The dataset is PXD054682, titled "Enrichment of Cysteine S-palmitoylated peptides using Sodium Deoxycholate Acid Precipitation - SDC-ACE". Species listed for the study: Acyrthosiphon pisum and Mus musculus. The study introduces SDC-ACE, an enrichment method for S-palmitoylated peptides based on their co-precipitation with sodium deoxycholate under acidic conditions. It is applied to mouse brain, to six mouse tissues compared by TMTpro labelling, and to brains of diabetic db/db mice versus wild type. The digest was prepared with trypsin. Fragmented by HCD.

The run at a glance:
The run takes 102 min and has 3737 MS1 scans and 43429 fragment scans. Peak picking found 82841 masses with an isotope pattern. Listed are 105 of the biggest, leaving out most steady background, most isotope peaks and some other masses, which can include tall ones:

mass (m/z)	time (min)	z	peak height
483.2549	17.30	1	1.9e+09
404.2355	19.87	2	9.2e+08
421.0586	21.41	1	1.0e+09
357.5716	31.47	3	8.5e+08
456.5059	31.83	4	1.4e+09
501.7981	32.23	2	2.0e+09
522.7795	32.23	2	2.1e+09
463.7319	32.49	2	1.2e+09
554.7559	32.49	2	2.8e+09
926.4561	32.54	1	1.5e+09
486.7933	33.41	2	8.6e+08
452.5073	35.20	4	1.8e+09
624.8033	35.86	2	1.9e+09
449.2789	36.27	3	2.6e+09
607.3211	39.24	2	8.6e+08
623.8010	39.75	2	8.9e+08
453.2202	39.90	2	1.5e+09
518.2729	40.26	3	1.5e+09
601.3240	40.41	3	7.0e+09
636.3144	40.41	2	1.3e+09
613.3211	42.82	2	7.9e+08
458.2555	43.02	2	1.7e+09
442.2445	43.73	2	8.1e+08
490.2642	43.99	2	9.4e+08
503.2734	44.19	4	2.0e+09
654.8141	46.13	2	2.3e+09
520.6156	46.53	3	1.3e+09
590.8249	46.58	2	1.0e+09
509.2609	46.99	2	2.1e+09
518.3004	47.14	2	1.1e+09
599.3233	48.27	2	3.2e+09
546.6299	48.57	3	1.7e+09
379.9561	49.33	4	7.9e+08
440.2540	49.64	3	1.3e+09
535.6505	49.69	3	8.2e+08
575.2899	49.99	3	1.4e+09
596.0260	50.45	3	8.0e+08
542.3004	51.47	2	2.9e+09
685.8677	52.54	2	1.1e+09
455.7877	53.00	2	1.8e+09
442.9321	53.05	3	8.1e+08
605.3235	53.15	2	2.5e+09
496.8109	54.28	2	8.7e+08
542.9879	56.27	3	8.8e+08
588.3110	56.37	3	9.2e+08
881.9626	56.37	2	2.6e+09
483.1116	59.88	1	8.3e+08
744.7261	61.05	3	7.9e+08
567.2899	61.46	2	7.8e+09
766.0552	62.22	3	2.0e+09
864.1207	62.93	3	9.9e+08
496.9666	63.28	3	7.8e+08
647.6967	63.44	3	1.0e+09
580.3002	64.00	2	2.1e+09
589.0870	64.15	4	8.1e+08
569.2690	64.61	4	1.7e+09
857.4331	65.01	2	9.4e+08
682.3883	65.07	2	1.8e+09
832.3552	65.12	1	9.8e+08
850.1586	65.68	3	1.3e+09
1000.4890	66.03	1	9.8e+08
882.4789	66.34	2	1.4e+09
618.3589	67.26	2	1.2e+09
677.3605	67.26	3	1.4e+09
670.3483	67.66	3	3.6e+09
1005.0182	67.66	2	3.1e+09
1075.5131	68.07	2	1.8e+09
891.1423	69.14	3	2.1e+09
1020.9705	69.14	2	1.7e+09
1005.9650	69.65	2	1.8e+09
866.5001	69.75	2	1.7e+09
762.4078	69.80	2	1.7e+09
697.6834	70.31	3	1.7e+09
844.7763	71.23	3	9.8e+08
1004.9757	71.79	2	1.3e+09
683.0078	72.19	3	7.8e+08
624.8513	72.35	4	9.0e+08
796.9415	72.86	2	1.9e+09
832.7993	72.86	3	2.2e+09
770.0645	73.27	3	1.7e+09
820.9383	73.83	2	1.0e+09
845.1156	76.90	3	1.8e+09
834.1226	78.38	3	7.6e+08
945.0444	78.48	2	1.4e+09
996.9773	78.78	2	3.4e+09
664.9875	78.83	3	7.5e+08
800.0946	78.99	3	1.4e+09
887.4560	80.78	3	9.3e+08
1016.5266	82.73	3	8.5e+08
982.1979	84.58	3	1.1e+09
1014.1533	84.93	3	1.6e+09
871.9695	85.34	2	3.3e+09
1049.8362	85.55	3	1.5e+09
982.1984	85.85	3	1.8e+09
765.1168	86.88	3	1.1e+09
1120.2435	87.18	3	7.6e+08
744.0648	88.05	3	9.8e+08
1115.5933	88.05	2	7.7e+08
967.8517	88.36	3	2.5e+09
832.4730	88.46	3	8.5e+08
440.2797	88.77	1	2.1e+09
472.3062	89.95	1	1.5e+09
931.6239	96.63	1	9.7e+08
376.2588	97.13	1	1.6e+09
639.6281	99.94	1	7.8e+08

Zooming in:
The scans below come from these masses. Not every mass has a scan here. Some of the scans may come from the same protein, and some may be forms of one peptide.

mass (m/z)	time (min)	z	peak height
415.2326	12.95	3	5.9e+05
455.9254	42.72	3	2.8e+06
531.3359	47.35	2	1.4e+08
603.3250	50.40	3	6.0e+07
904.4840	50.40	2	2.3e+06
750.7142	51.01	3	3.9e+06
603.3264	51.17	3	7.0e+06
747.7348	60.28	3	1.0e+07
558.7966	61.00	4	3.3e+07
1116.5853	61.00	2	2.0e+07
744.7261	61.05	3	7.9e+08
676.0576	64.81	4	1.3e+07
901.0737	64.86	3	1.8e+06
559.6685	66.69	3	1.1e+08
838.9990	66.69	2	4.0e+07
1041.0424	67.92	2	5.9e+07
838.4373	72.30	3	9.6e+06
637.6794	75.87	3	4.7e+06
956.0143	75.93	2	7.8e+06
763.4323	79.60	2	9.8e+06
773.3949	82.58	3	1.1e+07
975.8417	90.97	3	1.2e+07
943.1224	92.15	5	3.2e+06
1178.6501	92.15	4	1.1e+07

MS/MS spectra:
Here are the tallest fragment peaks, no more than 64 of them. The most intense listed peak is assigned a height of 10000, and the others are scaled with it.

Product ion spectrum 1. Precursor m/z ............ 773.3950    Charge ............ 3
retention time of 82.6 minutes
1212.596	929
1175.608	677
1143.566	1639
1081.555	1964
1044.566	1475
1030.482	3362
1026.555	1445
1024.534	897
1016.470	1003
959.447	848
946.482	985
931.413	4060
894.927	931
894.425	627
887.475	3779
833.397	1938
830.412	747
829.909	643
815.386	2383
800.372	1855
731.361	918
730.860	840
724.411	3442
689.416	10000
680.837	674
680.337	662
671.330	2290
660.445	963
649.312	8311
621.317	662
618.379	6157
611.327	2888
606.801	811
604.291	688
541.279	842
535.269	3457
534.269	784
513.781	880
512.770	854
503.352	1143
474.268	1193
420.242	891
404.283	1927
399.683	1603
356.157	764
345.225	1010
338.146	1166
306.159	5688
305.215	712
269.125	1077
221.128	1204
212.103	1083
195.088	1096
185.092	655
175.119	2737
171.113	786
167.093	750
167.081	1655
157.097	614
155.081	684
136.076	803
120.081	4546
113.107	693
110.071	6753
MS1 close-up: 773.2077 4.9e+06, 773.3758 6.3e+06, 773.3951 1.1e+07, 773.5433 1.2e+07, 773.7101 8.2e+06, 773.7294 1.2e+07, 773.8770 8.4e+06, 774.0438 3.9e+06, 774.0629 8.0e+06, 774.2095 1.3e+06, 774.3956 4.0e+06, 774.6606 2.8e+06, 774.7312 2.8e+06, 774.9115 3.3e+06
Fragment annotation: 175.119 is y(1), 306.159 is y(2), 534.269 is y(4), 671.330 is y(5), 800.372 is y(6), 931.413 is y(7), 1030.482 is y(8), 1143.566 is y(9), 815.386 is y(15)++, 404.283 is b(1), 503.352 is b(2), 618.379 is b(3), 689.416 is b(4), 1044.566 is b(9), 1175.608 is b(10), 1026.555 is b(9)-H2O, 155.081 is int(PG), 212.103 is int(PGG), 269.125 is int(PGGG), 356.157 is int(PGGGS), 110.071 is imm H, 305.215 is cleaved tag
Sequence: [TMTpro]-VVDAPGGGSMLVMEHLDMR - 99%
From: Ketosamine-3-kinase (Fn3krp, Q8K274)

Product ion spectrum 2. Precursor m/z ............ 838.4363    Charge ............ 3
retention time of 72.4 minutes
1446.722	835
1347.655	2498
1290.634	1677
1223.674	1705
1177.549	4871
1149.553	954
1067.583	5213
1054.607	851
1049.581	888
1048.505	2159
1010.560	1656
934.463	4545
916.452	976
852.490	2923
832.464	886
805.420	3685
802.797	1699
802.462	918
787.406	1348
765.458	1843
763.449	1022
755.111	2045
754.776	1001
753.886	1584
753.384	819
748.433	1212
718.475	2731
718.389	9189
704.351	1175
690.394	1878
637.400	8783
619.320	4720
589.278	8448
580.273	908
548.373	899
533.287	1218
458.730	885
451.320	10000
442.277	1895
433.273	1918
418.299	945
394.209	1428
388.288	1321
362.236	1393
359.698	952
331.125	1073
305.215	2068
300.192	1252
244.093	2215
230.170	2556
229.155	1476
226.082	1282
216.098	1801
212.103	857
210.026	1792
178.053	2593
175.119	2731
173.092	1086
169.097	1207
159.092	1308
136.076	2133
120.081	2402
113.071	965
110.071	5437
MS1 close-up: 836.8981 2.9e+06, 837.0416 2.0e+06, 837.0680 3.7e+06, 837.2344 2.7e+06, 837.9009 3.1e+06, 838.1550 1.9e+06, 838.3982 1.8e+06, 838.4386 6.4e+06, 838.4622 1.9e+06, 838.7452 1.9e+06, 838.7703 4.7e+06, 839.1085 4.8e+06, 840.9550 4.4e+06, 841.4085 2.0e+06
Fragment annotation: 451.320 is y(1), 637.400 is y(2), 765.458 is y(3), 852.490 is y(4), 1010.560 is y(6), 1067.583 is y(7), 1223.674 is y(9), 362.236 is b(1), 619.320 is b(3), 718.389 is b(4), 805.420 is b(5), 934.463 is b(6), 1048.505 is b(7), 1177.549 is b(8), 1290.634 is b(9), 1347.655 is b(10), 1446.722 is b(11), 748.433 is y(3)-NH3, 787.406 is b(5)-H2O, 916.452 is b(6)-H2O, 690.394 is a(4), 1149.553 is a(8), 216.098 is int(SQ), 226.082 is int(EN-H2O), 244.093 is int(EN), 331.125 is int(SEN), 159.092 is imm W, 305.215 is cleaved tag
Sequence: [TMTpro]-GPC[Carbamidomethyl]VSENELGVGGTSQWK[TMTpro] - 99%
From: Protein transport protein Sec23B (Sec23b, Q9D662)

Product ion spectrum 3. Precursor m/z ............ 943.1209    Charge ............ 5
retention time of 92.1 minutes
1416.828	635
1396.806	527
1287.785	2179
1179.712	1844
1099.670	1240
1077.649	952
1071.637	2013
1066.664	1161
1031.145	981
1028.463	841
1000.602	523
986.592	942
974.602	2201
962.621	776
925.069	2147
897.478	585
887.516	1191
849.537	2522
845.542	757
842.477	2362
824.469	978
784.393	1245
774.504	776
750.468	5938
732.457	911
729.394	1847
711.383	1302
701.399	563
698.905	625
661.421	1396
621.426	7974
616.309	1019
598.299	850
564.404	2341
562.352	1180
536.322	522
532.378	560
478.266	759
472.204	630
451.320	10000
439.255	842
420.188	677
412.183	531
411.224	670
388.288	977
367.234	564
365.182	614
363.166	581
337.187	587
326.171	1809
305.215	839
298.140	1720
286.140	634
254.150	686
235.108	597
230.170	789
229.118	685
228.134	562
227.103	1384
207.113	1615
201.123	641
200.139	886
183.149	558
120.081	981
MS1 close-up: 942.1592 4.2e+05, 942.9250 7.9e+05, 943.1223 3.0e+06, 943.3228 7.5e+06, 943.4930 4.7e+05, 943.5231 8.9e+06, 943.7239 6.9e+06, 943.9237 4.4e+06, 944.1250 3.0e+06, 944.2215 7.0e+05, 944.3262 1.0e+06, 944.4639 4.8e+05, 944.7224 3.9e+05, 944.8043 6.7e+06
Fragment annotation: 451.320 is y(1), 564.404 is y(2), 621.426 is y(3), 750.468 is y(4), 849.537 is y(5), 962.621 is y(6), 1077.649 is y(7), 1287.785 is y(9), 1416.828 is y(10), 925.069 is y(11)++, 974.602 is y(12)++, 1031.145 is y(13)++, 1066.664 is y(14)++, 1179.712 is y(16)++, 235.108 is b(2), 363.166 is b(3), 420.188 is b(4), 616.309 is b(6), 729.394 is b(7), 842.477 is b(8), 732.457 is y(4)-H2O, 598.299 is b(6)-H2O, 711.383 is b(7)-H2O, 824.469 is b(8)-H2O, 207.113 is a(2), 701.399 is a(7), 200.139 is int(NI-CO), 201.123 is int(ID-CO), 227.103 is int(PE), 228.134 is int(NI), 229.118 is int(ID), 254.150 is int(GPV), 286.140 is int(DVA), 298.140 is int(PEA), 326.171 is int(PID), 367.234 is int(GPVL), 411.224 is int(PEAI), 412.183 is int(AENP), 439.255 is int(PIDI), 472.204 is int(NIED), 532.378 is int(VK[TMTpro]), 562.352 is int(K[TMTpro]E), 661.421 is int(VK[TMTpro]E), 774.504 is int(IVK[TMTpro]E), 120.081 is imm F, 305.215 is cleaved tag
Sequence: SFQGPVLIGSAQGGVNIEDVAAENPEAIVK[TMTpro]EPIDIVEGIK[TMTpro] - 99%
From: Succinate--CoA ligase [ADP-forming] subunit beta, mitochondrial (Sucla2, Q9Z2I9)

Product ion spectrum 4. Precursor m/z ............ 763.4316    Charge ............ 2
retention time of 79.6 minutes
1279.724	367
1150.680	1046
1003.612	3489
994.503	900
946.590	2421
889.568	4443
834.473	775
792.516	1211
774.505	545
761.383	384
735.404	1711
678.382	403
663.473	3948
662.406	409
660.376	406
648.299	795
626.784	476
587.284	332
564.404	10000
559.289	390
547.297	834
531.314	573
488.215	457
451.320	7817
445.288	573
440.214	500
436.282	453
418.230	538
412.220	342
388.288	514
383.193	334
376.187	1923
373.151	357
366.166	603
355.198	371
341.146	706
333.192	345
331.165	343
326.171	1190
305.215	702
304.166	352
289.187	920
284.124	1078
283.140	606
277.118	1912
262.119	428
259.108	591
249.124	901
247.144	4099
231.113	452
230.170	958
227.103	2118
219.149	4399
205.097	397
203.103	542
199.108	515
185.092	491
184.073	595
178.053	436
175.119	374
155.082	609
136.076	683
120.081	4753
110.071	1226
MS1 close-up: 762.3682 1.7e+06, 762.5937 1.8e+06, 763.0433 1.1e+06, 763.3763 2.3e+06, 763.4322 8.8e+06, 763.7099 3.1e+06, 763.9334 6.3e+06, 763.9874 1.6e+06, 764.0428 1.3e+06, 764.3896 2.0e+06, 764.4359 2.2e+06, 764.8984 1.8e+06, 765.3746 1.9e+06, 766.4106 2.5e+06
Fragment annotation: 451.320 is y(1), 564.404 is y(2), 663.473 is y(3), 792.516 is y(4), 889.568 is y(5), 445.288 is y(5)++, 946.590 is y(6), 1003.612 is y(7), 1150.680 is y(8), 1279.724 is y(9), 247.144 is b(2), 376.187 is b(3), 774.505 is y(4)-H2O, 436.282 is y(5)-H2O++, 219.149 is a(2), 155.082 is int(GP), 199.108 is int(PE-CO), 205.097 is int(FG), 227.103 is int(PE), 249.124 is int(FE-CO), 259.108 is int(FE-H2O), 262.119 is int(FGG), 277.118 is int(FE), 284.124 is int(GPE), 326.171 is int(PEV), 341.146 is int(GGPE), 383.193 is int(GPEV), 120.081 is imm F, 305.215 is cleaved tag
Sequence: VFEFGGPEVLK[TMTpro] - 99%
From: Quinone oxidoreductase (Cryz, P47199)

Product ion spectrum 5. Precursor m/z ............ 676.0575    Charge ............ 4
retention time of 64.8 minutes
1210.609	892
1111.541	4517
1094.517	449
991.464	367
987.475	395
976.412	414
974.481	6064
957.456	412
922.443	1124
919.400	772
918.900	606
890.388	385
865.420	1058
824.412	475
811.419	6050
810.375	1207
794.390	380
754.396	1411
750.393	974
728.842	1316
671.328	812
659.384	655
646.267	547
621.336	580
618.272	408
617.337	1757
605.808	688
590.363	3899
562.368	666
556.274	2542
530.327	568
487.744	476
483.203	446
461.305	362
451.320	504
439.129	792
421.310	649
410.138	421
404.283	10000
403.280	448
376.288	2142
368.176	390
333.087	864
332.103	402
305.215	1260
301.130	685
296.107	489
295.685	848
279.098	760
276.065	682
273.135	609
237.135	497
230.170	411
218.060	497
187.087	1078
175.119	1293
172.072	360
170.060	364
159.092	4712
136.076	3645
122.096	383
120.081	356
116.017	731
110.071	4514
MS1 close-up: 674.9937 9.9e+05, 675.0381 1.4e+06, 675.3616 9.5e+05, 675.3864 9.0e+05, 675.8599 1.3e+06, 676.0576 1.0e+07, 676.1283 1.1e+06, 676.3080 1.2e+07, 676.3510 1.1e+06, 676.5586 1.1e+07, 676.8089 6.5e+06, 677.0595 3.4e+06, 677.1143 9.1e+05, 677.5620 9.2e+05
Fragment annotation: 175.119 is y(1), 617.337 is y(5), 754.396 is y(6), 811.419 is y(7), 974.481 is y(8), 487.744 is y(8)++, 1111.541 is y(9), 556.274 is y(9)++, 1210.609 is y(10), 605.808 is y(10)++, 671.328 is y(11)++, 728.842 is y(12)++, 810.375 is y(13)++, 890.388 is y(14)++, 918.900 is y(15)++, 976.412 is y(16)++, 404.283 is b(1), 590.363 is b(2), 750.393 is b(3), 865.420 is b(4), 922.443 is b(5), 794.390 is y(7)-NH3, 957.456 is y(8)-NH3, 1094.517 is y(9)-NH3, 376.288 is a(1), 562.368 is a(2), 218.060 is int(GC[Carbamidomethyl]), 237.135 is int(VH), 273.135 is int(HY-CO), 276.065 is int(C[Carbamidomethyl]D), 279.098 is int(YD), 301.130 is int(HY), 333.087 is int(C[Carbamidomethyl]DG), 368.176 is int(MVH), 410.138 is int(YDM), 439.129 is int(C[Carbamidomethyl]YD), 483.203 is int(DMVH), 110.071 is imm H, 136.076 is imm Y, 159.092 is imm W, 305.215 is cleaved tag, 919.400 is y(15)++ iso1
Sequence: [TMTpro]-VWC[Carbamidomethyl]DGC[Carbamidomethyl]YDMVHYGHSNQLR - 99%
From: Ethanolamine-phosphate cytidylyltransferase (Pcyt2, Q922E4)

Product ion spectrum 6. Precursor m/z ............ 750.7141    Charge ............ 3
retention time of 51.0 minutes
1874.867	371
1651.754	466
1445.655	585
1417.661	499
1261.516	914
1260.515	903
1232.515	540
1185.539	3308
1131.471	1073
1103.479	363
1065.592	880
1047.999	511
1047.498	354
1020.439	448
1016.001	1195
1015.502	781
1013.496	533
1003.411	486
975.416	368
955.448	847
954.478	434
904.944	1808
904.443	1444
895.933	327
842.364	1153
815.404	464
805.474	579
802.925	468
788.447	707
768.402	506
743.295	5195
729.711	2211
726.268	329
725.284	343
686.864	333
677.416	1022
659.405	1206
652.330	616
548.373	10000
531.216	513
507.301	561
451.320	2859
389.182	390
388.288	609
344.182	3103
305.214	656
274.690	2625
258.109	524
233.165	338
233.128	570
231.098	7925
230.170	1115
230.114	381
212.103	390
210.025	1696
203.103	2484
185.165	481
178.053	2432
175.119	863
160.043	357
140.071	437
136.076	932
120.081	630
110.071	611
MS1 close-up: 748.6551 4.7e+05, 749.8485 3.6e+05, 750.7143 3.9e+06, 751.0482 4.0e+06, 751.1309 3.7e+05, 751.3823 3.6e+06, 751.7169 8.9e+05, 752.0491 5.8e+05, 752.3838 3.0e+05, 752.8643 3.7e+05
Fragment annotation: 451.320 is y(1), 548.373 is y(2), 274.690 is y(2)++, 677.416 is y(3), 805.474 is y(4), 1065.592 is y(6), 904.443 is y(13)++, 231.098 is b(2), 344.182 is b(3), 1185.539 is b(11), 1445.655 is b(13), 659.405 is y(3)-H2O, 788.447 is y(4)-NH3, 895.933 is y(13)-NH3++, 203.103 is a(2), 1417.661 is a(13), 230.114 is int(QE-CO), 258.109 is int(QE), 389.182 is int(PYQ), 136.076 is imm Y, 305.214 is cleaved tag, 904.944 is y(13)++ iso1
Sequence: TEIVPDRDGSDPYQEPK[TMTpro] - 99%
From: Ethanolamine-phosphate cytidylyltransferase (Pcyt2, Q922E4)

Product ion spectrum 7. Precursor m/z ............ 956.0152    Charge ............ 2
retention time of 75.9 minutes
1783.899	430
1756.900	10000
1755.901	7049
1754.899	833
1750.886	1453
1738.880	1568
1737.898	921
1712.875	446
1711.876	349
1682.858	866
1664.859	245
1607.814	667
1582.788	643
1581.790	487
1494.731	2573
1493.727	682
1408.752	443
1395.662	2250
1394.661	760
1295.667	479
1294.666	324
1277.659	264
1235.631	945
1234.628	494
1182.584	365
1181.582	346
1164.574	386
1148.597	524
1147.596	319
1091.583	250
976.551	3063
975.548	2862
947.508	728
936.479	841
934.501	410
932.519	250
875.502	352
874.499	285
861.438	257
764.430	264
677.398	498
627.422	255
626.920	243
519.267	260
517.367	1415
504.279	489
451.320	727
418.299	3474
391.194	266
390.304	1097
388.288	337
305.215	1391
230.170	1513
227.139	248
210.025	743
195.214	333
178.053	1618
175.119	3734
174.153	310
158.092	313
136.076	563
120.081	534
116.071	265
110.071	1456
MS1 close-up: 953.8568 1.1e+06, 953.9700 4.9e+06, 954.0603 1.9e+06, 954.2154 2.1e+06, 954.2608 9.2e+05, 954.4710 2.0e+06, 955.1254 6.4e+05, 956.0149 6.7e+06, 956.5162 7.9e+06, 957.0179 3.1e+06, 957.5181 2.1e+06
Fragment annotation: 175.119 is y(1), 391.194 is y(3), 504.279 is y(4), 874.499 is y(8), 975.548 is y(9), 1147.596 is y(11), 1234.628 is y(12), 1394.661 is y(13), 1493.727 is y(14), 418.299 is b(1), 517.367 is b(2), 677.398 is b(3), 764.430 is b(4), 936.479 is b(6), 1181.582 is b(9), 1294.666 is b(10), 158.092 is y(1)-NH3, 390.304 is a(1), 947.508 is precursor-NH3++, 305.215 is cleaved tag, 976.551 is y(9) iso1, 1182.584 is b(9) iso1, 1295.667 is b(10) iso1
Sequence: [TMTpro]-LVC[Carbamidomethyl]SGDTGSLILTDR - 99%
From: MFLJ00088 protein (Ganc, Q5DU67)

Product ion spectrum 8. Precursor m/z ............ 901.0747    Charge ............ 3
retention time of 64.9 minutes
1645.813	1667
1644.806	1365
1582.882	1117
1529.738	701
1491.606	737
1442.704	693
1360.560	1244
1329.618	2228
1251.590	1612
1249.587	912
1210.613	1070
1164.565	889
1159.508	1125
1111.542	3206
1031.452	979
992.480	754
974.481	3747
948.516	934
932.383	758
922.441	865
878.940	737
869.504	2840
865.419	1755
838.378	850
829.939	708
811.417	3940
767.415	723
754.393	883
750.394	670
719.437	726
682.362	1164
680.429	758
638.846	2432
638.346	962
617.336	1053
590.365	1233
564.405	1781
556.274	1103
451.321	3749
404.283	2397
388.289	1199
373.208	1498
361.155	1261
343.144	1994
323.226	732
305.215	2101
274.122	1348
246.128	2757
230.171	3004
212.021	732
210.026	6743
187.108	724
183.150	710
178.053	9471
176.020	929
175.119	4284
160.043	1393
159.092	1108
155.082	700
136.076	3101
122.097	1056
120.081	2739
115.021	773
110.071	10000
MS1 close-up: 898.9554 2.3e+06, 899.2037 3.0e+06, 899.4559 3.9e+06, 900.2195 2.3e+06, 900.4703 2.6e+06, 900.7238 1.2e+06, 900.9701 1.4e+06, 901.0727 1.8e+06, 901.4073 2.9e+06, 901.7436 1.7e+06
Same neutral mass as scan 5, at another charge and at about the same time. Recurring here: scan 5's y(1), y(5), y(6), y(7), y(8), y(9), y(9)++ and y(10).
Fragment annotation: 175.119 is y(1), 617.336 is y(5), 754.393 is y(6), 811.417 is y(7), 974.481 is y(8), 1111.542 is y(9), 556.274 is y(9)++, 1210.613 is y(10), 404.283 is b(1), 590.365 is b(2), 750.394 is b(3), 865.419 is b(4), 922.441 is b(5), 1360.560 is b(8), 1491.606 is b(9), 110.071 is imm H, 136.076 is imm Y, 159.092 is imm W, 305.215 is cleaved tag
Sequence: [TMTpro]-VWC[Carbamidomethyl]DGC[Carbamidomethyl]YDMVHYGHSNQLR - 99%
From: Ethanolamine-phosphate cytidylyltransferase (Pcyt2, Q922E4)

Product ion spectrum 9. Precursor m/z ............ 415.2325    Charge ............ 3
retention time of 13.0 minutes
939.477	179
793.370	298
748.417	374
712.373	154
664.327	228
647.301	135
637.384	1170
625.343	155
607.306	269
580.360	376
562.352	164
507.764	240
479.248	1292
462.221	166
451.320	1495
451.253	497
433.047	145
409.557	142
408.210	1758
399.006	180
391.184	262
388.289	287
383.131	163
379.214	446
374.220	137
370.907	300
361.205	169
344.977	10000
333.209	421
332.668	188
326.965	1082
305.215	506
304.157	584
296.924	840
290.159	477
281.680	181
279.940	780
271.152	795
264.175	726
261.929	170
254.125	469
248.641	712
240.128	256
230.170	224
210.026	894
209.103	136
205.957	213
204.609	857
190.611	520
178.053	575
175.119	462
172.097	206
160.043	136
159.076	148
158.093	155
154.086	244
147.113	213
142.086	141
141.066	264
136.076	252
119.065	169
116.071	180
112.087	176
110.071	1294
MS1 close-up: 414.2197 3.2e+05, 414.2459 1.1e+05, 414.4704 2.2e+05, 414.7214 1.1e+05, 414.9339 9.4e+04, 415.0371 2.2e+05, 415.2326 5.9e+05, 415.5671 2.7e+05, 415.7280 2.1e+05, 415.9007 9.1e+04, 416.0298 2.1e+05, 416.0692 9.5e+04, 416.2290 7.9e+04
Fragment annotation: 451.320 is y(1), 580.360 is y(2), 637.384 is y(3), 271.152 is b(2), 408.210 is b(3), 204.609 is b(3)++, 479.248 is b(4), 240.128 is b(4)++, 607.306 is b(5), 304.157 is b(5)++, 664.327 is b(6), 332.668 is b(6)++, 793.370 is b(7), 562.352 is y(2)-H2O, 281.680 is y(2)-H2O++, 748.417 is y(4)-NH3, 374.220 is y(4)-H2O++, 254.125 is b(2)-NH3, 391.184 is b(3)-NH3, 462.221 is b(4)-NH3, 647.301 is b(6)-NH3, 451.253 is a(4), 409.557 is precursor-NH3+++, 110.071 is imm H, 112.087 is imm R-NH3, 305.215 is cleaved tag
Sequence: NRHAQGEK[TMTpro] - 99%
From: T-complex protein 1 subunit delta (Cct4, P80315)

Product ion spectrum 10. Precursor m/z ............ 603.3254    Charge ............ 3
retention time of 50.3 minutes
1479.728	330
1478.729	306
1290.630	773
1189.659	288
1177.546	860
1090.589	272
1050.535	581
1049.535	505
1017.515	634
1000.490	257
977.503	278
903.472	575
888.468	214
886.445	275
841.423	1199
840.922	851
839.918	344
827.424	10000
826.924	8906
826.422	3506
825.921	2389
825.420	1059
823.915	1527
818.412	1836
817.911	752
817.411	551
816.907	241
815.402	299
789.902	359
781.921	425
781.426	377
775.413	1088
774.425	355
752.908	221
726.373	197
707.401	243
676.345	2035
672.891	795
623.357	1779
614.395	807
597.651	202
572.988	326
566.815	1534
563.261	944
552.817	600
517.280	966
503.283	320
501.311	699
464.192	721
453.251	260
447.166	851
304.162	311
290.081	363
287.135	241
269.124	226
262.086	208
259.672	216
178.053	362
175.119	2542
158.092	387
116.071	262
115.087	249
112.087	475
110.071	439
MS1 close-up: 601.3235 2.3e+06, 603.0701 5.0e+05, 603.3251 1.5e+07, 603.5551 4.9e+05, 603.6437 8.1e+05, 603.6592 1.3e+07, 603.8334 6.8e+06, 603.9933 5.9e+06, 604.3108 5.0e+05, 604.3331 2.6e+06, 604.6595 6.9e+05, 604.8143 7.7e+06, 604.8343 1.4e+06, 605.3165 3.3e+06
Fragment annotation: 175.119 is y(1), 304.162 is y(2), 464.192 is y(3), 563.261 is y(4), 676.345 is y(5), 775.413 is y(6), 903.472 is y(7), 1017.515 is y(8), 1177.546 is y(9), 1290.630 is y(10), 259.672 is b(2)++, 453.251 is b(5)++, 517.280 is b(6)++, 566.815 is b(7)++, 623.357 is b(8)++, 672.891 is b(9)++, 752.908 is b(10)++, 158.092 is y(1)-NH3, 287.135 is y(2)-NH3, 447.166 is y(3)-NH3, 886.445 is y(7)-NH3, 1000.490 is y(8)-NH3, 501.311 is b(2)-NH3, 614.395 is b(3)-NH3, 774.425 is b(4)-NH3, 888.468 is b(5)-NH3, 597.651 is precursor-NH3+++, 112.087 is imm R-NH3
Sequence: [TMTpro]-GRIC[Carbamidomethyl]NQVLVC[Carbamidomethyl]ER - 99%
From: Succinate--CoA ligase [ADP-forming] subunit beta, mitochondrial (Sucla2, Q9Z2I9)

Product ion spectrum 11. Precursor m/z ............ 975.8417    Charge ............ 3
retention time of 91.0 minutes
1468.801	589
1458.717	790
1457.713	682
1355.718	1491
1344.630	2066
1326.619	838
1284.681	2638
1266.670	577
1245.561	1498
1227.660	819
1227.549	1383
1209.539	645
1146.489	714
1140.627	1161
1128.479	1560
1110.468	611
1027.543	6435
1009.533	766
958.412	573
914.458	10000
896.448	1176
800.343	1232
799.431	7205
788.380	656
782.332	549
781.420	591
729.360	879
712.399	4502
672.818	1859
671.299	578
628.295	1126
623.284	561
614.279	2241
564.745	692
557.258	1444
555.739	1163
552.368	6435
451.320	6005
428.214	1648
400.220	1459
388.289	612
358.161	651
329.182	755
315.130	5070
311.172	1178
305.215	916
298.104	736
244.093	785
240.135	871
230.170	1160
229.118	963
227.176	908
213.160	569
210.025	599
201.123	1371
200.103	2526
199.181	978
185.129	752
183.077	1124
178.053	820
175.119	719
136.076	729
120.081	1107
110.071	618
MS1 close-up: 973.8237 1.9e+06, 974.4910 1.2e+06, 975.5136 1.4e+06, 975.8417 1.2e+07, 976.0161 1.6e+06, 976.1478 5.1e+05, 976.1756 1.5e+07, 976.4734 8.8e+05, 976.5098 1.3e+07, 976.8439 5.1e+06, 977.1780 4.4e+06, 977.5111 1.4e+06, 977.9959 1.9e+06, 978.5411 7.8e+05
Fragment annotation: 451.320 is y(1), 552.368 is y(2), 712.399 is y(3), 799.431 is y(4), 400.220 is y(4)++, 914.458 is y(5), 1027.543 is y(6), 1140.627 is y(7), 1227.660 is y(8), 1284.681 is y(9), 1355.718 is y(10), 1468.801 is y(11), 200.103 is b(2), 315.130 is b(3), 428.214 is b(4), 557.258 is b(5), 628.295 is b(6), 800.343 is b(8), 958.412 is b(10), 1146.489 is b(12), 1245.561 is b(13), 1344.630 is b(14), 1457.713 is b(15), 781.420 is y(4)-H2O, 896.448 is y(5)-H2O, 1009.533 is y(6)-H2O, 1266.670 is y(9)-H2O, 183.077 is b(2)-NH3, 298.104 is b(3)-NH3, 782.332 is b(8)-H2O, 1128.479 is b(12)-H2O, 1227.549 is b(13)-H2O, 1326.619 is b(14)-H2O, 185.129 is int(IA), 199.181 is int(II-CO), 201.123 is int(SL), 213.160 is int(VI), 227.176 is int(II), 229.118 is int(DI), 244.093 is int(QD), 329.182 is int(IAGS), 358.161 is int(DIE), 305.215 is cleaved tag, 1458.717 is b(15) iso1
Sequence: AQDIEAGDGTTSVVIIAGSLLDSC[Carbamidomethyl]TK[TMTpro] - 99%
From: T-complex protein 1 subunit delta (Cct4, P80315)

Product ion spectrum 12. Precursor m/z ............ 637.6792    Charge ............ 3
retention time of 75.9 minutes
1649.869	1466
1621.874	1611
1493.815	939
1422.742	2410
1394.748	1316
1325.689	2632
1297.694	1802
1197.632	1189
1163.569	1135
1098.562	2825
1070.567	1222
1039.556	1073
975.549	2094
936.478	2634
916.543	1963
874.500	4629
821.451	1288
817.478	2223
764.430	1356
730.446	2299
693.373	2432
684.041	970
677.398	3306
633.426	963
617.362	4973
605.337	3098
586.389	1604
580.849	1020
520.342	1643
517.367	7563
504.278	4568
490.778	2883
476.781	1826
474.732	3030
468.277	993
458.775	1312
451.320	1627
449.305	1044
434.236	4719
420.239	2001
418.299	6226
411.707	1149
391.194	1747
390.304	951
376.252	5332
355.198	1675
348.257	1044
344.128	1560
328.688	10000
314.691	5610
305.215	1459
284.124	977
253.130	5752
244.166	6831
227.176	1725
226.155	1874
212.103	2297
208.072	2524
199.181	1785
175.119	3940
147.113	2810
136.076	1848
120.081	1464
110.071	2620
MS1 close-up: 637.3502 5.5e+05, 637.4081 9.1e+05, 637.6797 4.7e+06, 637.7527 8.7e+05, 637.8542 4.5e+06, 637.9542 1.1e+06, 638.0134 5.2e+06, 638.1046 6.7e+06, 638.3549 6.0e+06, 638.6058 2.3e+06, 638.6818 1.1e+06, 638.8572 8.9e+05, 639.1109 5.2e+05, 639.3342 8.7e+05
The same neutral mass as scan 7, in a different charge state and at about the same time. The peaks in common include scan 7's b(3), b(4), b(6), y(1), y(3), y(4), y(8) and y(9).
Fragment annotation: 175.119 is y(1), 391.194 is y(3), 504.278 is y(4), 617.362 is y(5), 730.446 is y(6), 817.478 is y(7), 874.500 is y(8), 975.549 is y(9), 418.299 is b(1), 517.367 is b(2), 677.398 is b(3), 764.430 is b(4), 821.451 is b(5), 936.478 is b(6), 1621.874 is b(13), 1163.569 is b(9)-H2O, 390.304 is a(1), 305.215 is cleaved tag
Sequence: [TMTpro]-LVC[Carbamidomethyl]SGDTGSLILTDR - 99%
From: MFLJ00088 protein (Ganc, Q5DU67)

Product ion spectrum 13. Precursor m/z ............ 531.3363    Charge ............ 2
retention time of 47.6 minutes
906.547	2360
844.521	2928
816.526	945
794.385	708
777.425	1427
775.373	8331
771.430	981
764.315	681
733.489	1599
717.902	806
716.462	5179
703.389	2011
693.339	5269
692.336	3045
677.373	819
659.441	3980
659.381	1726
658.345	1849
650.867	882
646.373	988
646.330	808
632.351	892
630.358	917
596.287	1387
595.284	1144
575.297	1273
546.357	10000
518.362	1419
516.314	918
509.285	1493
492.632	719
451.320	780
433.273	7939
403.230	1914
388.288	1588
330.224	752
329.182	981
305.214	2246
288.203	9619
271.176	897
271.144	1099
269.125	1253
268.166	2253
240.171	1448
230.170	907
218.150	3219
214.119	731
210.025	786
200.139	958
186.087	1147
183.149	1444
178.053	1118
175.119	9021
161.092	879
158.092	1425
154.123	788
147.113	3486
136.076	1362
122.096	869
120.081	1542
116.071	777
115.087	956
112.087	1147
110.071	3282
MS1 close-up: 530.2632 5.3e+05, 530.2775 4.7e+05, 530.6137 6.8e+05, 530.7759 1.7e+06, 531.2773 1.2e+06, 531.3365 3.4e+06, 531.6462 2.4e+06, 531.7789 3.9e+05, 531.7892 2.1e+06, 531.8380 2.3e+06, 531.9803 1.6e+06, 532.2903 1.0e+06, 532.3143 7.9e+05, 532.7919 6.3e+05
Fragment annotation: 175.119 is y(1), 288.203 is y(2), 403.230 is y(3), 516.314 is y(4), 433.273 is b(2), 546.357 is b(3), 659.441 is b(4), 158.092 is y(1)-NH3, 271.176 is y(2)-NH3, 518.362 is a(3), 112.087 is imm R-NH3, 305.214 is cleaved tag
Sequence: [TMTpro]-GALLDLR - 90%
From: Uncharacterized protein (Q9D6J8)

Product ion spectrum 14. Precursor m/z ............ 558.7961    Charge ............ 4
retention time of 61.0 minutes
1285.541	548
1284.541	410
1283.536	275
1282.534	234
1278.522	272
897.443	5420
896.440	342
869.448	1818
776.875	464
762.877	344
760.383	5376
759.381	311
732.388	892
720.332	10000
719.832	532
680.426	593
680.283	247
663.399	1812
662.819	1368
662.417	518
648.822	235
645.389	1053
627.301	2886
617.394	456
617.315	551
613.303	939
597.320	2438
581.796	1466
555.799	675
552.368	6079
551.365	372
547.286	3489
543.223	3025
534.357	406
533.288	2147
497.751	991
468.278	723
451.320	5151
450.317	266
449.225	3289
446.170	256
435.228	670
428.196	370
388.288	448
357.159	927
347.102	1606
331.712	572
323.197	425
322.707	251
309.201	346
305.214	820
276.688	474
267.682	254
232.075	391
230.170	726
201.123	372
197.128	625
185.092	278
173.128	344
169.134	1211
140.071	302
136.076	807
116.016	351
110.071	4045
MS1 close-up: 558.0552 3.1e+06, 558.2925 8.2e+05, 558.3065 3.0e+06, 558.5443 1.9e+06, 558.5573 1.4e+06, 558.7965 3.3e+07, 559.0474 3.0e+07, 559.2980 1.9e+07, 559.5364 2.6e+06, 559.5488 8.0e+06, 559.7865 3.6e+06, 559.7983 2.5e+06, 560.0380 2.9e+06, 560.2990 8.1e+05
Fragment annotation: 451.320 is y(1), 552.368 is y(2), 276.688 is y(2)++, 680.426 is y(3), 468.278 is b(1), 597.320 is b(2), 760.383 is b(3), 897.443 is b(4), 449.225 is b(4)++, 497.751 is b(5)++, 547.286 is b(6)++, 627.301 is b(7)++, 662.819 is b(8)++, 720.332 is b(9)++, 776.875 is b(10)++, 534.357 is y(2)-H2O, 267.682 is y(2)-H2O++, 662.417 is y(3)-H2O, 663.399 is y(3)-NH3, 331.712 is y(3)-H2O++, 732.388 is a(3), 869.448 is a(4), 169.134 is int(PV-CO), 197.128 is int(PV), 232.075 is int(C[Carbamidomethyl]A), 347.102 is int(C[Carbamidomethyl]AD), 357.159 is int(PVC[Carbamidomethyl]), 428.196 is int(PVC[Carbamidomethyl]A), 446.170 is int(VC[Carbamidomethyl]AD), 543.223 is int(PVC[Carbamidomethyl]AD), 110.071 is imm H, 136.076 is imm Y, 305.214 is cleaved tag
Sequence: [TMTpro]-YEYHPVC[Carbamidomethyl]ADLQTK[TMTpro] - 99%
From: MICOS complex subunit Mic19 (Chchd3, Q9CRB9)

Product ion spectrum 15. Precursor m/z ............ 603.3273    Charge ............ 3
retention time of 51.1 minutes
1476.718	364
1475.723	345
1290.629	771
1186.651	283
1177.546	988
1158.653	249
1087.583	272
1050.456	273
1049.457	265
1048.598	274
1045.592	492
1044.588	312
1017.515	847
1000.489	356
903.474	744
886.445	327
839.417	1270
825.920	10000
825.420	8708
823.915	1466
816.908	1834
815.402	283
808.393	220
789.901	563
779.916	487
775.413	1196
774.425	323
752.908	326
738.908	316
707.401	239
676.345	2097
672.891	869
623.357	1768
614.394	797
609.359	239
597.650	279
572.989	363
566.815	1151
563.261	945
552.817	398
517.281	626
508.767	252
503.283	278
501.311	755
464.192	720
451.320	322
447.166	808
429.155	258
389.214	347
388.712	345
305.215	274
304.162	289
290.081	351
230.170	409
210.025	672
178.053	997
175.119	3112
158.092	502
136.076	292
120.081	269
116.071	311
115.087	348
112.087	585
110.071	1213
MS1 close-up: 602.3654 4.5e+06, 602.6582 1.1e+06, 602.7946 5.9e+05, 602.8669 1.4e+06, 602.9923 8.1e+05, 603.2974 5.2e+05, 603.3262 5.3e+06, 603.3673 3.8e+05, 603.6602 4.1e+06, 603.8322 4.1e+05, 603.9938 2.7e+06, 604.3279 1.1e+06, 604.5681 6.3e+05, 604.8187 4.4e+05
The same precursor as scan 10. Recurring here: that scan's y(3), y(4), y(5), y(6), y(7), y(8), y(9) and y(10).
Fragment annotation: 175.119 is y(1), 304.162 is y(2), 464.192 is y(3), 563.261 is y(4), 676.345 is y(5), 775.413 is y(6), 903.474 is y(7), 1017.515 is y(8), 1177.546 is y(9), 1290.629 is y(10), 517.281 is b(6)++, 566.815 is b(7)++, 623.357 is b(8)++, 672.891 is b(9)++, 752.908 is b(10)++, 158.092 is y(1)-NH3, 447.166 is y(3)-NH3, 886.445 is y(7)-NH3, 1000.489 is y(8)-NH3, 501.311 is b(2)-NH3, 614.394 is b(3)-NH3, 774.425 is b(4)-NH3, 508.767 is b(6)-NH3++, 597.650 is precursor-NH3+++, 112.087 is imm R-NH3, 305.215 is cleaved tag
Sequence: [TMTpro]-GRIC[Carbamidomethyl]NQVLVC[Carbamidomethyl]ER - 99%
From: Succinate--CoA ligase [ADP-forming] subunit beta, mitochondrial (Sucla2, Q9Z2I9)

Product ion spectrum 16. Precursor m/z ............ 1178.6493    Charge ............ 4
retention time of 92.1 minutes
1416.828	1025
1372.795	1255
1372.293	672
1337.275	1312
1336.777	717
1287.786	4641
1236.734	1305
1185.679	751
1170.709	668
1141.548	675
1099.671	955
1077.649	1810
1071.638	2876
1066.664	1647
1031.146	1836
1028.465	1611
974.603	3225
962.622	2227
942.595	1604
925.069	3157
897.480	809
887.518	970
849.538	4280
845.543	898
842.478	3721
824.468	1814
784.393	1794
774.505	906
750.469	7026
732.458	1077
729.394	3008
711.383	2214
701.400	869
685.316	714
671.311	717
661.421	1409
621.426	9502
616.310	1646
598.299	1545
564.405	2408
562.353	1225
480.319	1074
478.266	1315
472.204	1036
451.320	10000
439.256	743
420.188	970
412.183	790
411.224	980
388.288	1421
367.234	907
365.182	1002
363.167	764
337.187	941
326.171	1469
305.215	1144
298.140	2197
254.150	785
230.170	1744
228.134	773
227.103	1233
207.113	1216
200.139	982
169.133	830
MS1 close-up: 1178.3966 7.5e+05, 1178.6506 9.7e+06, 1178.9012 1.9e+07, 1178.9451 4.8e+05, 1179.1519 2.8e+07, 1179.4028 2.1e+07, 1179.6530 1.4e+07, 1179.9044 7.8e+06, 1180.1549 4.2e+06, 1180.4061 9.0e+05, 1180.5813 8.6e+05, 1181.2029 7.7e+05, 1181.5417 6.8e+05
Same neutral mass as scan 3, in a different charge state and at about the same time. Shared peaks include scan 3's y(6), y(7), y(9), y(10), y(11)++, y(12)++, y(13)++ and y(14)++.
Fragment annotation: 451.320 is y(1), 564.405 is y(2), 621.426 is y(3), 750.469 is y(4), 849.538 is y(5), 962.622 is y(6), 1077.649 is y(7), 1287.786 is y(9), 1416.828 is y(10), 925.069 is y(11)++, 974.603 is y(12)++, 1031.146 is y(13)++, 1066.664 is y(14)++, 1236.734 is y(17)++, 1336.777 is y(19)++, 1372.293 is y(20)++, 363.167 is b(3), 420.188 is b(4), 616.310 is b(6), 729.394 is b(7), 842.478 is b(8), 732.458 is y(4)-H2O, 1170.709 is y(16)-H2O++, 598.299 is b(6)-H2O, 711.383 is b(7)-H2O, 824.468 is b(8)-H2O, 207.113 is a(2), 701.400 is a(7), 200.139 is int(NI-CO), 227.103 is int(PE), 228.134 is int(NI), 254.150 is int(GPV), 298.140 is int(PEA), 326.171 is int(PID), 367.234 is int(GPVL), 411.224 is int(PEAI), 412.183 is int(AENP), 439.256 is int(PIDI), 472.204 is int(NIED), 480.319 is int(PVLIG), 562.353 is int(K[TMTpro]E), 661.421 is int(VK[TMTpro]E), 774.505 is int(IVK[TMTpro]E), 942.595 is int(PEAIVK[TMTpro]), 305.215 is cleaved tag, 1337.275 is y(19)++ iso1, 1372.795 is y(20)++ iso1
Sequence: SFQGPVLIGSAQGGVNIEDVAAENPEAIVK[TMTpro]EPIDIVEGIK[TMTpro] - 99%
From: Succinate--CoA ligase [ADP-forming] subunit beta, mitochondrial (Sucla2, Q9Z2I9)

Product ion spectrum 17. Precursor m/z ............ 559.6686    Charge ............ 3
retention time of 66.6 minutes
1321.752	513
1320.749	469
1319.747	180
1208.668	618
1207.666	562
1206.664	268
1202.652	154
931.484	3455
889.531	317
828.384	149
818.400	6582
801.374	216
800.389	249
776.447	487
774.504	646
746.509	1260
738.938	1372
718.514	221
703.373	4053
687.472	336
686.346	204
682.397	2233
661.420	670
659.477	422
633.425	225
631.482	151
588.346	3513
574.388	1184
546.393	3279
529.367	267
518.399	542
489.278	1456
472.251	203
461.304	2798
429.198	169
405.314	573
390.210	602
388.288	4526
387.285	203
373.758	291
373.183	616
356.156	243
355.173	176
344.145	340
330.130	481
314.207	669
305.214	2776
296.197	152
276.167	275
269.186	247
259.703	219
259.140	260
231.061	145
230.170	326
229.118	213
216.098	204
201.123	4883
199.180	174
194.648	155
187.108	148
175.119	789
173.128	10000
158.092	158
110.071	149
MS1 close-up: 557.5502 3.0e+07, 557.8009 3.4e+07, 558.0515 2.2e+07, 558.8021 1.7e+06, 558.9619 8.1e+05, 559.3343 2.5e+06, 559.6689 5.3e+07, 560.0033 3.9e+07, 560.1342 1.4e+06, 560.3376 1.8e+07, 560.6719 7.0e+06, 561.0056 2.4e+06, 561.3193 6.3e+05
Fragment annotation: 175.119 is y(1), 276.167 is y(2), 390.210 is y(3), 489.278 is y(4), 588.346 is y(5), 703.373 is y(6), 818.400 is y(7), 931.484 is y(8), 682.397 is y(9)++, 738.938 is y(10)++, 201.123 is b(2), 314.207 is b(3), 746.509 is b(4), 373.758 is b(4)++, 158.092 is y(1)-NH3, 259.140 is y(2)-NH3, 373.183 is y(3)-NH3, 472.251 is y(4)-NH3, 686.346 is y(6)-NH3, 800.389 is y(7)-H2O, 801.374 is y(7)-NH3, 296.197 is b(3)-H2O, 173.128 is a(2), 718.514 is a(4), 216.098 is int(NT), 229.118 is int(ID), 231.061 is int(DD), 330.130 is int(DDV), 344.145 is int(IDD), 429.198 is int(DDVV), 518.399 is int(LK[TMTpro]-CO), 546.393 is int(LK[TMTpro]), 659.477 is int(ILK[TMTpro]), 661.420 is int(K[TMTpro]ID), 774.504 is int(LK[TMTpro]ID), 776.447 is int(K[TMTpro]IDD), 305.214 is cleaved tag
Sequence: SILK[TMTpro]IDDVVNTR - 99%
From: T-complex protein 1 subunit delta (Cct4, P80315)

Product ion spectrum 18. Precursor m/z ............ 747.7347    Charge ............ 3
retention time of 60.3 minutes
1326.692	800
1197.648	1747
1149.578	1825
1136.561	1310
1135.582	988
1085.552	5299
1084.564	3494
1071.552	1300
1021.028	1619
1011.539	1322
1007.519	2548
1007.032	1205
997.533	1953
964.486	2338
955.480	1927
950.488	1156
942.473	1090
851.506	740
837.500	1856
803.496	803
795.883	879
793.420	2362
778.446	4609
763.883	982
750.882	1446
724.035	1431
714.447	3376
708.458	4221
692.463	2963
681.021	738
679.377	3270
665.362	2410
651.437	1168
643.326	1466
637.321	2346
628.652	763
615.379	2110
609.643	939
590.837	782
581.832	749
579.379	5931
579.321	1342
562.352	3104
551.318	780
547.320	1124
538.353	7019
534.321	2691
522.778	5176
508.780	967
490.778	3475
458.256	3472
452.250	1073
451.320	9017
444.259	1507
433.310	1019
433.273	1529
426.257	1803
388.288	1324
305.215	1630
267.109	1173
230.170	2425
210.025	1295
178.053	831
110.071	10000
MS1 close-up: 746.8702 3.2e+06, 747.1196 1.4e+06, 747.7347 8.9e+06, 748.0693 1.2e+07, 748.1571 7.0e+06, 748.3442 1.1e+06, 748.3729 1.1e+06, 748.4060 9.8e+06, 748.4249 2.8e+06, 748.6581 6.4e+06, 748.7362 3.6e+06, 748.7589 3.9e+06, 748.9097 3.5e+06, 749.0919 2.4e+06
Fragment annotation: 451.320 is y(1), 538.353 is y(2), 651.437 is y(3), 708.458 is y(4), 837.500 is y(5), 997.533 is y(6), 1084.564 is y(7), 1197.648 is y(8), 1326.692 is y(9), 452.250 is b(1), 551.318 is b(2), 679.377 is b(3), 778.446 is b(4), 458.256 is b(5)++, 522.778 is b(6)++, 579.321 is b(7)++, 795.883 is b(11)++, 433.310 is y(1)-H2O, 615.379 is b(3)-CH4SO, 714.447 is b(4)-CH4SO, 851.506 is b(5)-CH4SO, 267.109 is int(HE), 110.071 is imm H, 305.215 is cleaved tag
Sequence: [TMTpro]-M[Oxidation]VQVHELSC[Carbamidomethyl]EGISK[TMTpro] - 99%
From: Protein transport protein Sec23B (Sec23b, Q9D662)
Apparently also in the isolation window: [TMTpro]-QTMQVDEHARPQTTLEQLQK[TMTpro]/4 at m/z 748.16, with 534.321 is b(2), 579.379 is y(2), 665.362 is b(3), 692.463 is y(3), 793.420 is b(4), 1007.519 is b(6), 1136.561 is b(7)

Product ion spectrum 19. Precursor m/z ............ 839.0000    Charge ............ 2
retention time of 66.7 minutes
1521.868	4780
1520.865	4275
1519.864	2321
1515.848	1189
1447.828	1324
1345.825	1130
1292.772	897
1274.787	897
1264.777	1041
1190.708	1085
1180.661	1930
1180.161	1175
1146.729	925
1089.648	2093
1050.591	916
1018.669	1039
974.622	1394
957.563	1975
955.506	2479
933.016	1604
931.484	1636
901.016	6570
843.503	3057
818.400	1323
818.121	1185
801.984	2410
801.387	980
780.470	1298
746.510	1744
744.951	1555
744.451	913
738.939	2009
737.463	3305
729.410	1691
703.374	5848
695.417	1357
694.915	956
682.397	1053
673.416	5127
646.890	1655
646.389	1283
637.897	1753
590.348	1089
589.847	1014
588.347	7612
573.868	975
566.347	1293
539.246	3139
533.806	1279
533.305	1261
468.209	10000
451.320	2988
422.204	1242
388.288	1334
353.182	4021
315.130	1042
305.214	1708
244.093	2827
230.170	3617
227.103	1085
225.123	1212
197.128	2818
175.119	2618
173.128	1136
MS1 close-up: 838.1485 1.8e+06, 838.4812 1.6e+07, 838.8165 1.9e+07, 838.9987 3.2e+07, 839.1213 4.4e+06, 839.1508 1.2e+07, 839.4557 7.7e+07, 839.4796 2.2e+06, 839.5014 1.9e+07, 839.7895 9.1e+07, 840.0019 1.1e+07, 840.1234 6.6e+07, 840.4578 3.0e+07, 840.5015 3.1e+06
Same neutral mass as scan 17, at another charge and at about the same time. Recurring here: scan 17's b(4), y(1), y(5), y(6), y(7), y(8), y(9)++ and y(10)++.
Fragment annotation: 175.119 is y(1), 588.347 is y(5), 703.374 is y(6), 818.400 is y(7), 931.484 is y(8), 682.397 is y(9)++, 738.939 is y(10)++, 746.510 is b(4), 974.622 is b(6), 1089.648 is b(7), 173.128 is a(2), 305.214 is cleaved tag
Sequence: SILK[TMTpro]IDDVVNTR - 99%
From: T-complex protein 1 subunit delta (Cct4, P80315)

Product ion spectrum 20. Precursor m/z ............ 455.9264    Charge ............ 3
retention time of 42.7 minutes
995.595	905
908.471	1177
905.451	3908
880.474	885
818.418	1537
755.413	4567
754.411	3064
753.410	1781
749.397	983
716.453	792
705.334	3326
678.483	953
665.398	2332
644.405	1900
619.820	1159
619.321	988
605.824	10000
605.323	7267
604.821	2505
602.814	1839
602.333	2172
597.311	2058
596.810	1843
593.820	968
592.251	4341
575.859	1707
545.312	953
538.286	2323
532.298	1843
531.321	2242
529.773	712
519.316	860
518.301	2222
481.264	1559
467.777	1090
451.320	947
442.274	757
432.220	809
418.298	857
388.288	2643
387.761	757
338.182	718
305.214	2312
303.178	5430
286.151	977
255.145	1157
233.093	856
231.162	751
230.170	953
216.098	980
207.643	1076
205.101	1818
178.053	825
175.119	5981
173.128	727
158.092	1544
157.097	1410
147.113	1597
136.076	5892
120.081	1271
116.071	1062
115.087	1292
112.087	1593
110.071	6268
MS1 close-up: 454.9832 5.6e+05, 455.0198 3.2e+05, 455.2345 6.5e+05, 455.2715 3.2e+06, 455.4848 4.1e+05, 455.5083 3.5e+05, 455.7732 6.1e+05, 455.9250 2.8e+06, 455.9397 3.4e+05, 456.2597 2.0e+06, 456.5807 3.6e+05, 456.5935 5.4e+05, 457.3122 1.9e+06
Fragment annotation: 175.119 is y(1), 303.178 is y(2), 432.220 is y(3), 592.251 is y(4), 705.334 is y(5), 818.418 is y(6), 905.451 is y(7), 231.162 is b(1)++, 387.761 is b(4)++, 467.777 is b(5)++, 532.298 is b(6)++, 158.092 is y(1)-NH3, 286.151 is y(2)-NH3, 531.321 is b(2)-NH3, 644.405 is b(3)-NH3, 112.087 is imm R-NH3, 305.214 is cleaved tag
Sequence: [TMTpro]-RSLLC[Carbamidomethyl]EQR - 99%
From: Vacuolar protein sorting-associated protein 33A (Vps33a, Q9D2N9)

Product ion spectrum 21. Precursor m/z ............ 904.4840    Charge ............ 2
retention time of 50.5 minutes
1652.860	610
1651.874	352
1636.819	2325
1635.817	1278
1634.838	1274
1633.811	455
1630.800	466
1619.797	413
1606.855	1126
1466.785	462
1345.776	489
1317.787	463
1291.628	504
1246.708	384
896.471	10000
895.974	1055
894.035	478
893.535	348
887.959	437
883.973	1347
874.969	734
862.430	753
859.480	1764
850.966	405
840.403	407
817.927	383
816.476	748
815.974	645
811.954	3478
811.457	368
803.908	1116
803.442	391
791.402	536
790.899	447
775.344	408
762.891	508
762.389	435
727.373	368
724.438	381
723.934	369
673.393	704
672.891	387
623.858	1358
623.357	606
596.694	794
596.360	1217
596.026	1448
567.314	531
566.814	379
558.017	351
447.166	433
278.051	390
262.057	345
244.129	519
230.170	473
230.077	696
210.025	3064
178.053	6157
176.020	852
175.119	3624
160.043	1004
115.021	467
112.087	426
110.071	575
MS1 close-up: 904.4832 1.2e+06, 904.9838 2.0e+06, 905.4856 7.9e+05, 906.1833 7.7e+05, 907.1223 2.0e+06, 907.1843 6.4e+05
Same neutral mass as scan 10, in a different charge state and at about the same time. Recurring here: scan 10's b(7)++, b(8)++, b(9)++ and y(1).
Fragment annotation: 175.119 is y(1), 566.814 is b(7)++, 623.357 is b(8)++, 672.891 is b(9)++, 447.166 is y(3)-NH3, 895.974 is precursor-NH3++, 112.087 is imm R-NH3, 567.314 is b(7)++ iso1
Sequence: [TMTpro]-GRIC[Carbamidomethyl]NQVLVC[Carbamidomethyl]ER - 90%
From: Succinate--CoA ligase [ADP-forming] subunit beta, mitochondrial (Sucla2, Q9Z2I9)

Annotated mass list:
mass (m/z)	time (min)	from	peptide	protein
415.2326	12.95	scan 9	NRHAQGEK[TMTpro]	Cct4
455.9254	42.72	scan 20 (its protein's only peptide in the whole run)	[TMTpro]-RSLLC[Carbamidomethyl]EQR	Vps33a (rests on one peptide)
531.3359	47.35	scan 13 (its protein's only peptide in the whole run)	[TMTpro]-GALLDLR	Uncharacterized protein (Q9D6J8) (rests on one peptide)
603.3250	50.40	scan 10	[TMTpro]-GRIC[Carbamidomethyl]NQVLVC[Carbamidomethyl]ER	Sucla2
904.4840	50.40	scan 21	[TMTpro]-GRIC[Carbamidomethyl]NQVLVC[Carbamidomethyl]ER	Sucla2
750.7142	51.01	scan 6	TEIVPDRDGSDPYQEPK[TMTpro]	Pcyt2
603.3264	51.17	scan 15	[TMTpro]-GRIC[Carbamidomethyl]NQVLVC[Carbamidomethyl]ER	Sucla2
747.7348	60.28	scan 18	[TMTpro]-M[Oxidation]VQVHELSC[Carbamidomethyl]EGISK[TMTpro]	Sec23b
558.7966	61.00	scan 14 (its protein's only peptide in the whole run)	[TMTpro]-YEYHPVC[Carbamidomethyl]ADLQTK[TMTpro]	Chchd3 (rests on one peptide)
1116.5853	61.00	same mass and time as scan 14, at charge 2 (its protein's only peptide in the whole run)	[TMTpro]-YEYHPVC[Carbamidomethyl]ADLQTK[TMTpro]	Chchd3 (rests on one peptide)
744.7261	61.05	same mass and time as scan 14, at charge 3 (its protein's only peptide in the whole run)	[TMTpro]-YEYHPVC[Carbamidomethyl]ADLQTK[TMTpro]	Chchd3 (rests on one peptide)
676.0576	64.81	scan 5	[TMTpro]-VWC[Carbamidomethyl]DGC[Carbamidomethyl]YDMVHYGHSNQLR	Pcyt2
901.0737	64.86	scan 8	[TMTpro]-VWC[Carbamidomethyl]DGC[Carbamidomethyl]YDMVHYGHSNQLR	Pcyt2
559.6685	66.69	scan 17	SILK[TMTpro]IDDVVNTR	Cct4
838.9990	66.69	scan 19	SILK[TMTpro]IDDVVNTR	Cct4
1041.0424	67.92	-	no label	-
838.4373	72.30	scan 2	[TMTpro]-GPC[Carbamidomethyl]VSENELGVGGTSQWK[TMTpro]	Sec23b
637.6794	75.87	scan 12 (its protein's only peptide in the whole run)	[TMTpro]-LVC[Carbamidomethyl]SGDTGSLILTDR	Ganc (rests on one peptide)
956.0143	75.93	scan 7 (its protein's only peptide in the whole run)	[TMTpro]-LVC[Carbamidomethyl]SGDTGSLILTDR	Ganc (rests on one peptide)
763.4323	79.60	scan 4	VFEFGGPEVLK[TMTpro]	Cryz
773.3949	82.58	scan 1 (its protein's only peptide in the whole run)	[TMTpro]-VVDAPGGGSMLVMEHLDMR	Fn3krp (rests on one peptide)
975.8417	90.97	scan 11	AQDIEAGDGTTSVVIIAGSLLDSC[Carbamidomethyl]TK[TMTpro]	Cct4
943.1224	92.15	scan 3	SFQGPVLIGSAQGGVNIEDVAAENPEAIVK[TMTpro]EPIDIVEGIK[TMTpro]	Sucla2
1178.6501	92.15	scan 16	SFQGPVLIGSAQGGVNIEDVAAENPEAIVK[TMTpro]EPIDIVEGIK[TMTpro]	Sucla2

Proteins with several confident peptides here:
- Scans 2 and 18: 2 peptides of Protein transport protein Sec23B (Sec23b, Q9D662). These scans cover residues 172-185 and 432-449 of its 767 residues.
- Scans 3, 10, 15, 16 and 21: 2 peptides of Succinate--CoA ligase [ADP-forming] subunit beta, mitochondrial (Sucla2, Q9Z2I9). These scans cover residues 149-160 and 176-215 of its 463 residues.
- Scans 5, 6 and 8: 2 peptides of Ethanolamine-phosphate cytidylyltransferase (Pcyt2, Q922E4). These scans cover residues 25-43 and 328-344 of its 404 residues.
- Scans 9, 11, 17 and 19: 3 peptides of T-complex protein 1 subunit delta (Cct4, P80315). These scans cover residues 97-122, 482-489 and 528-539 of its 539 residues.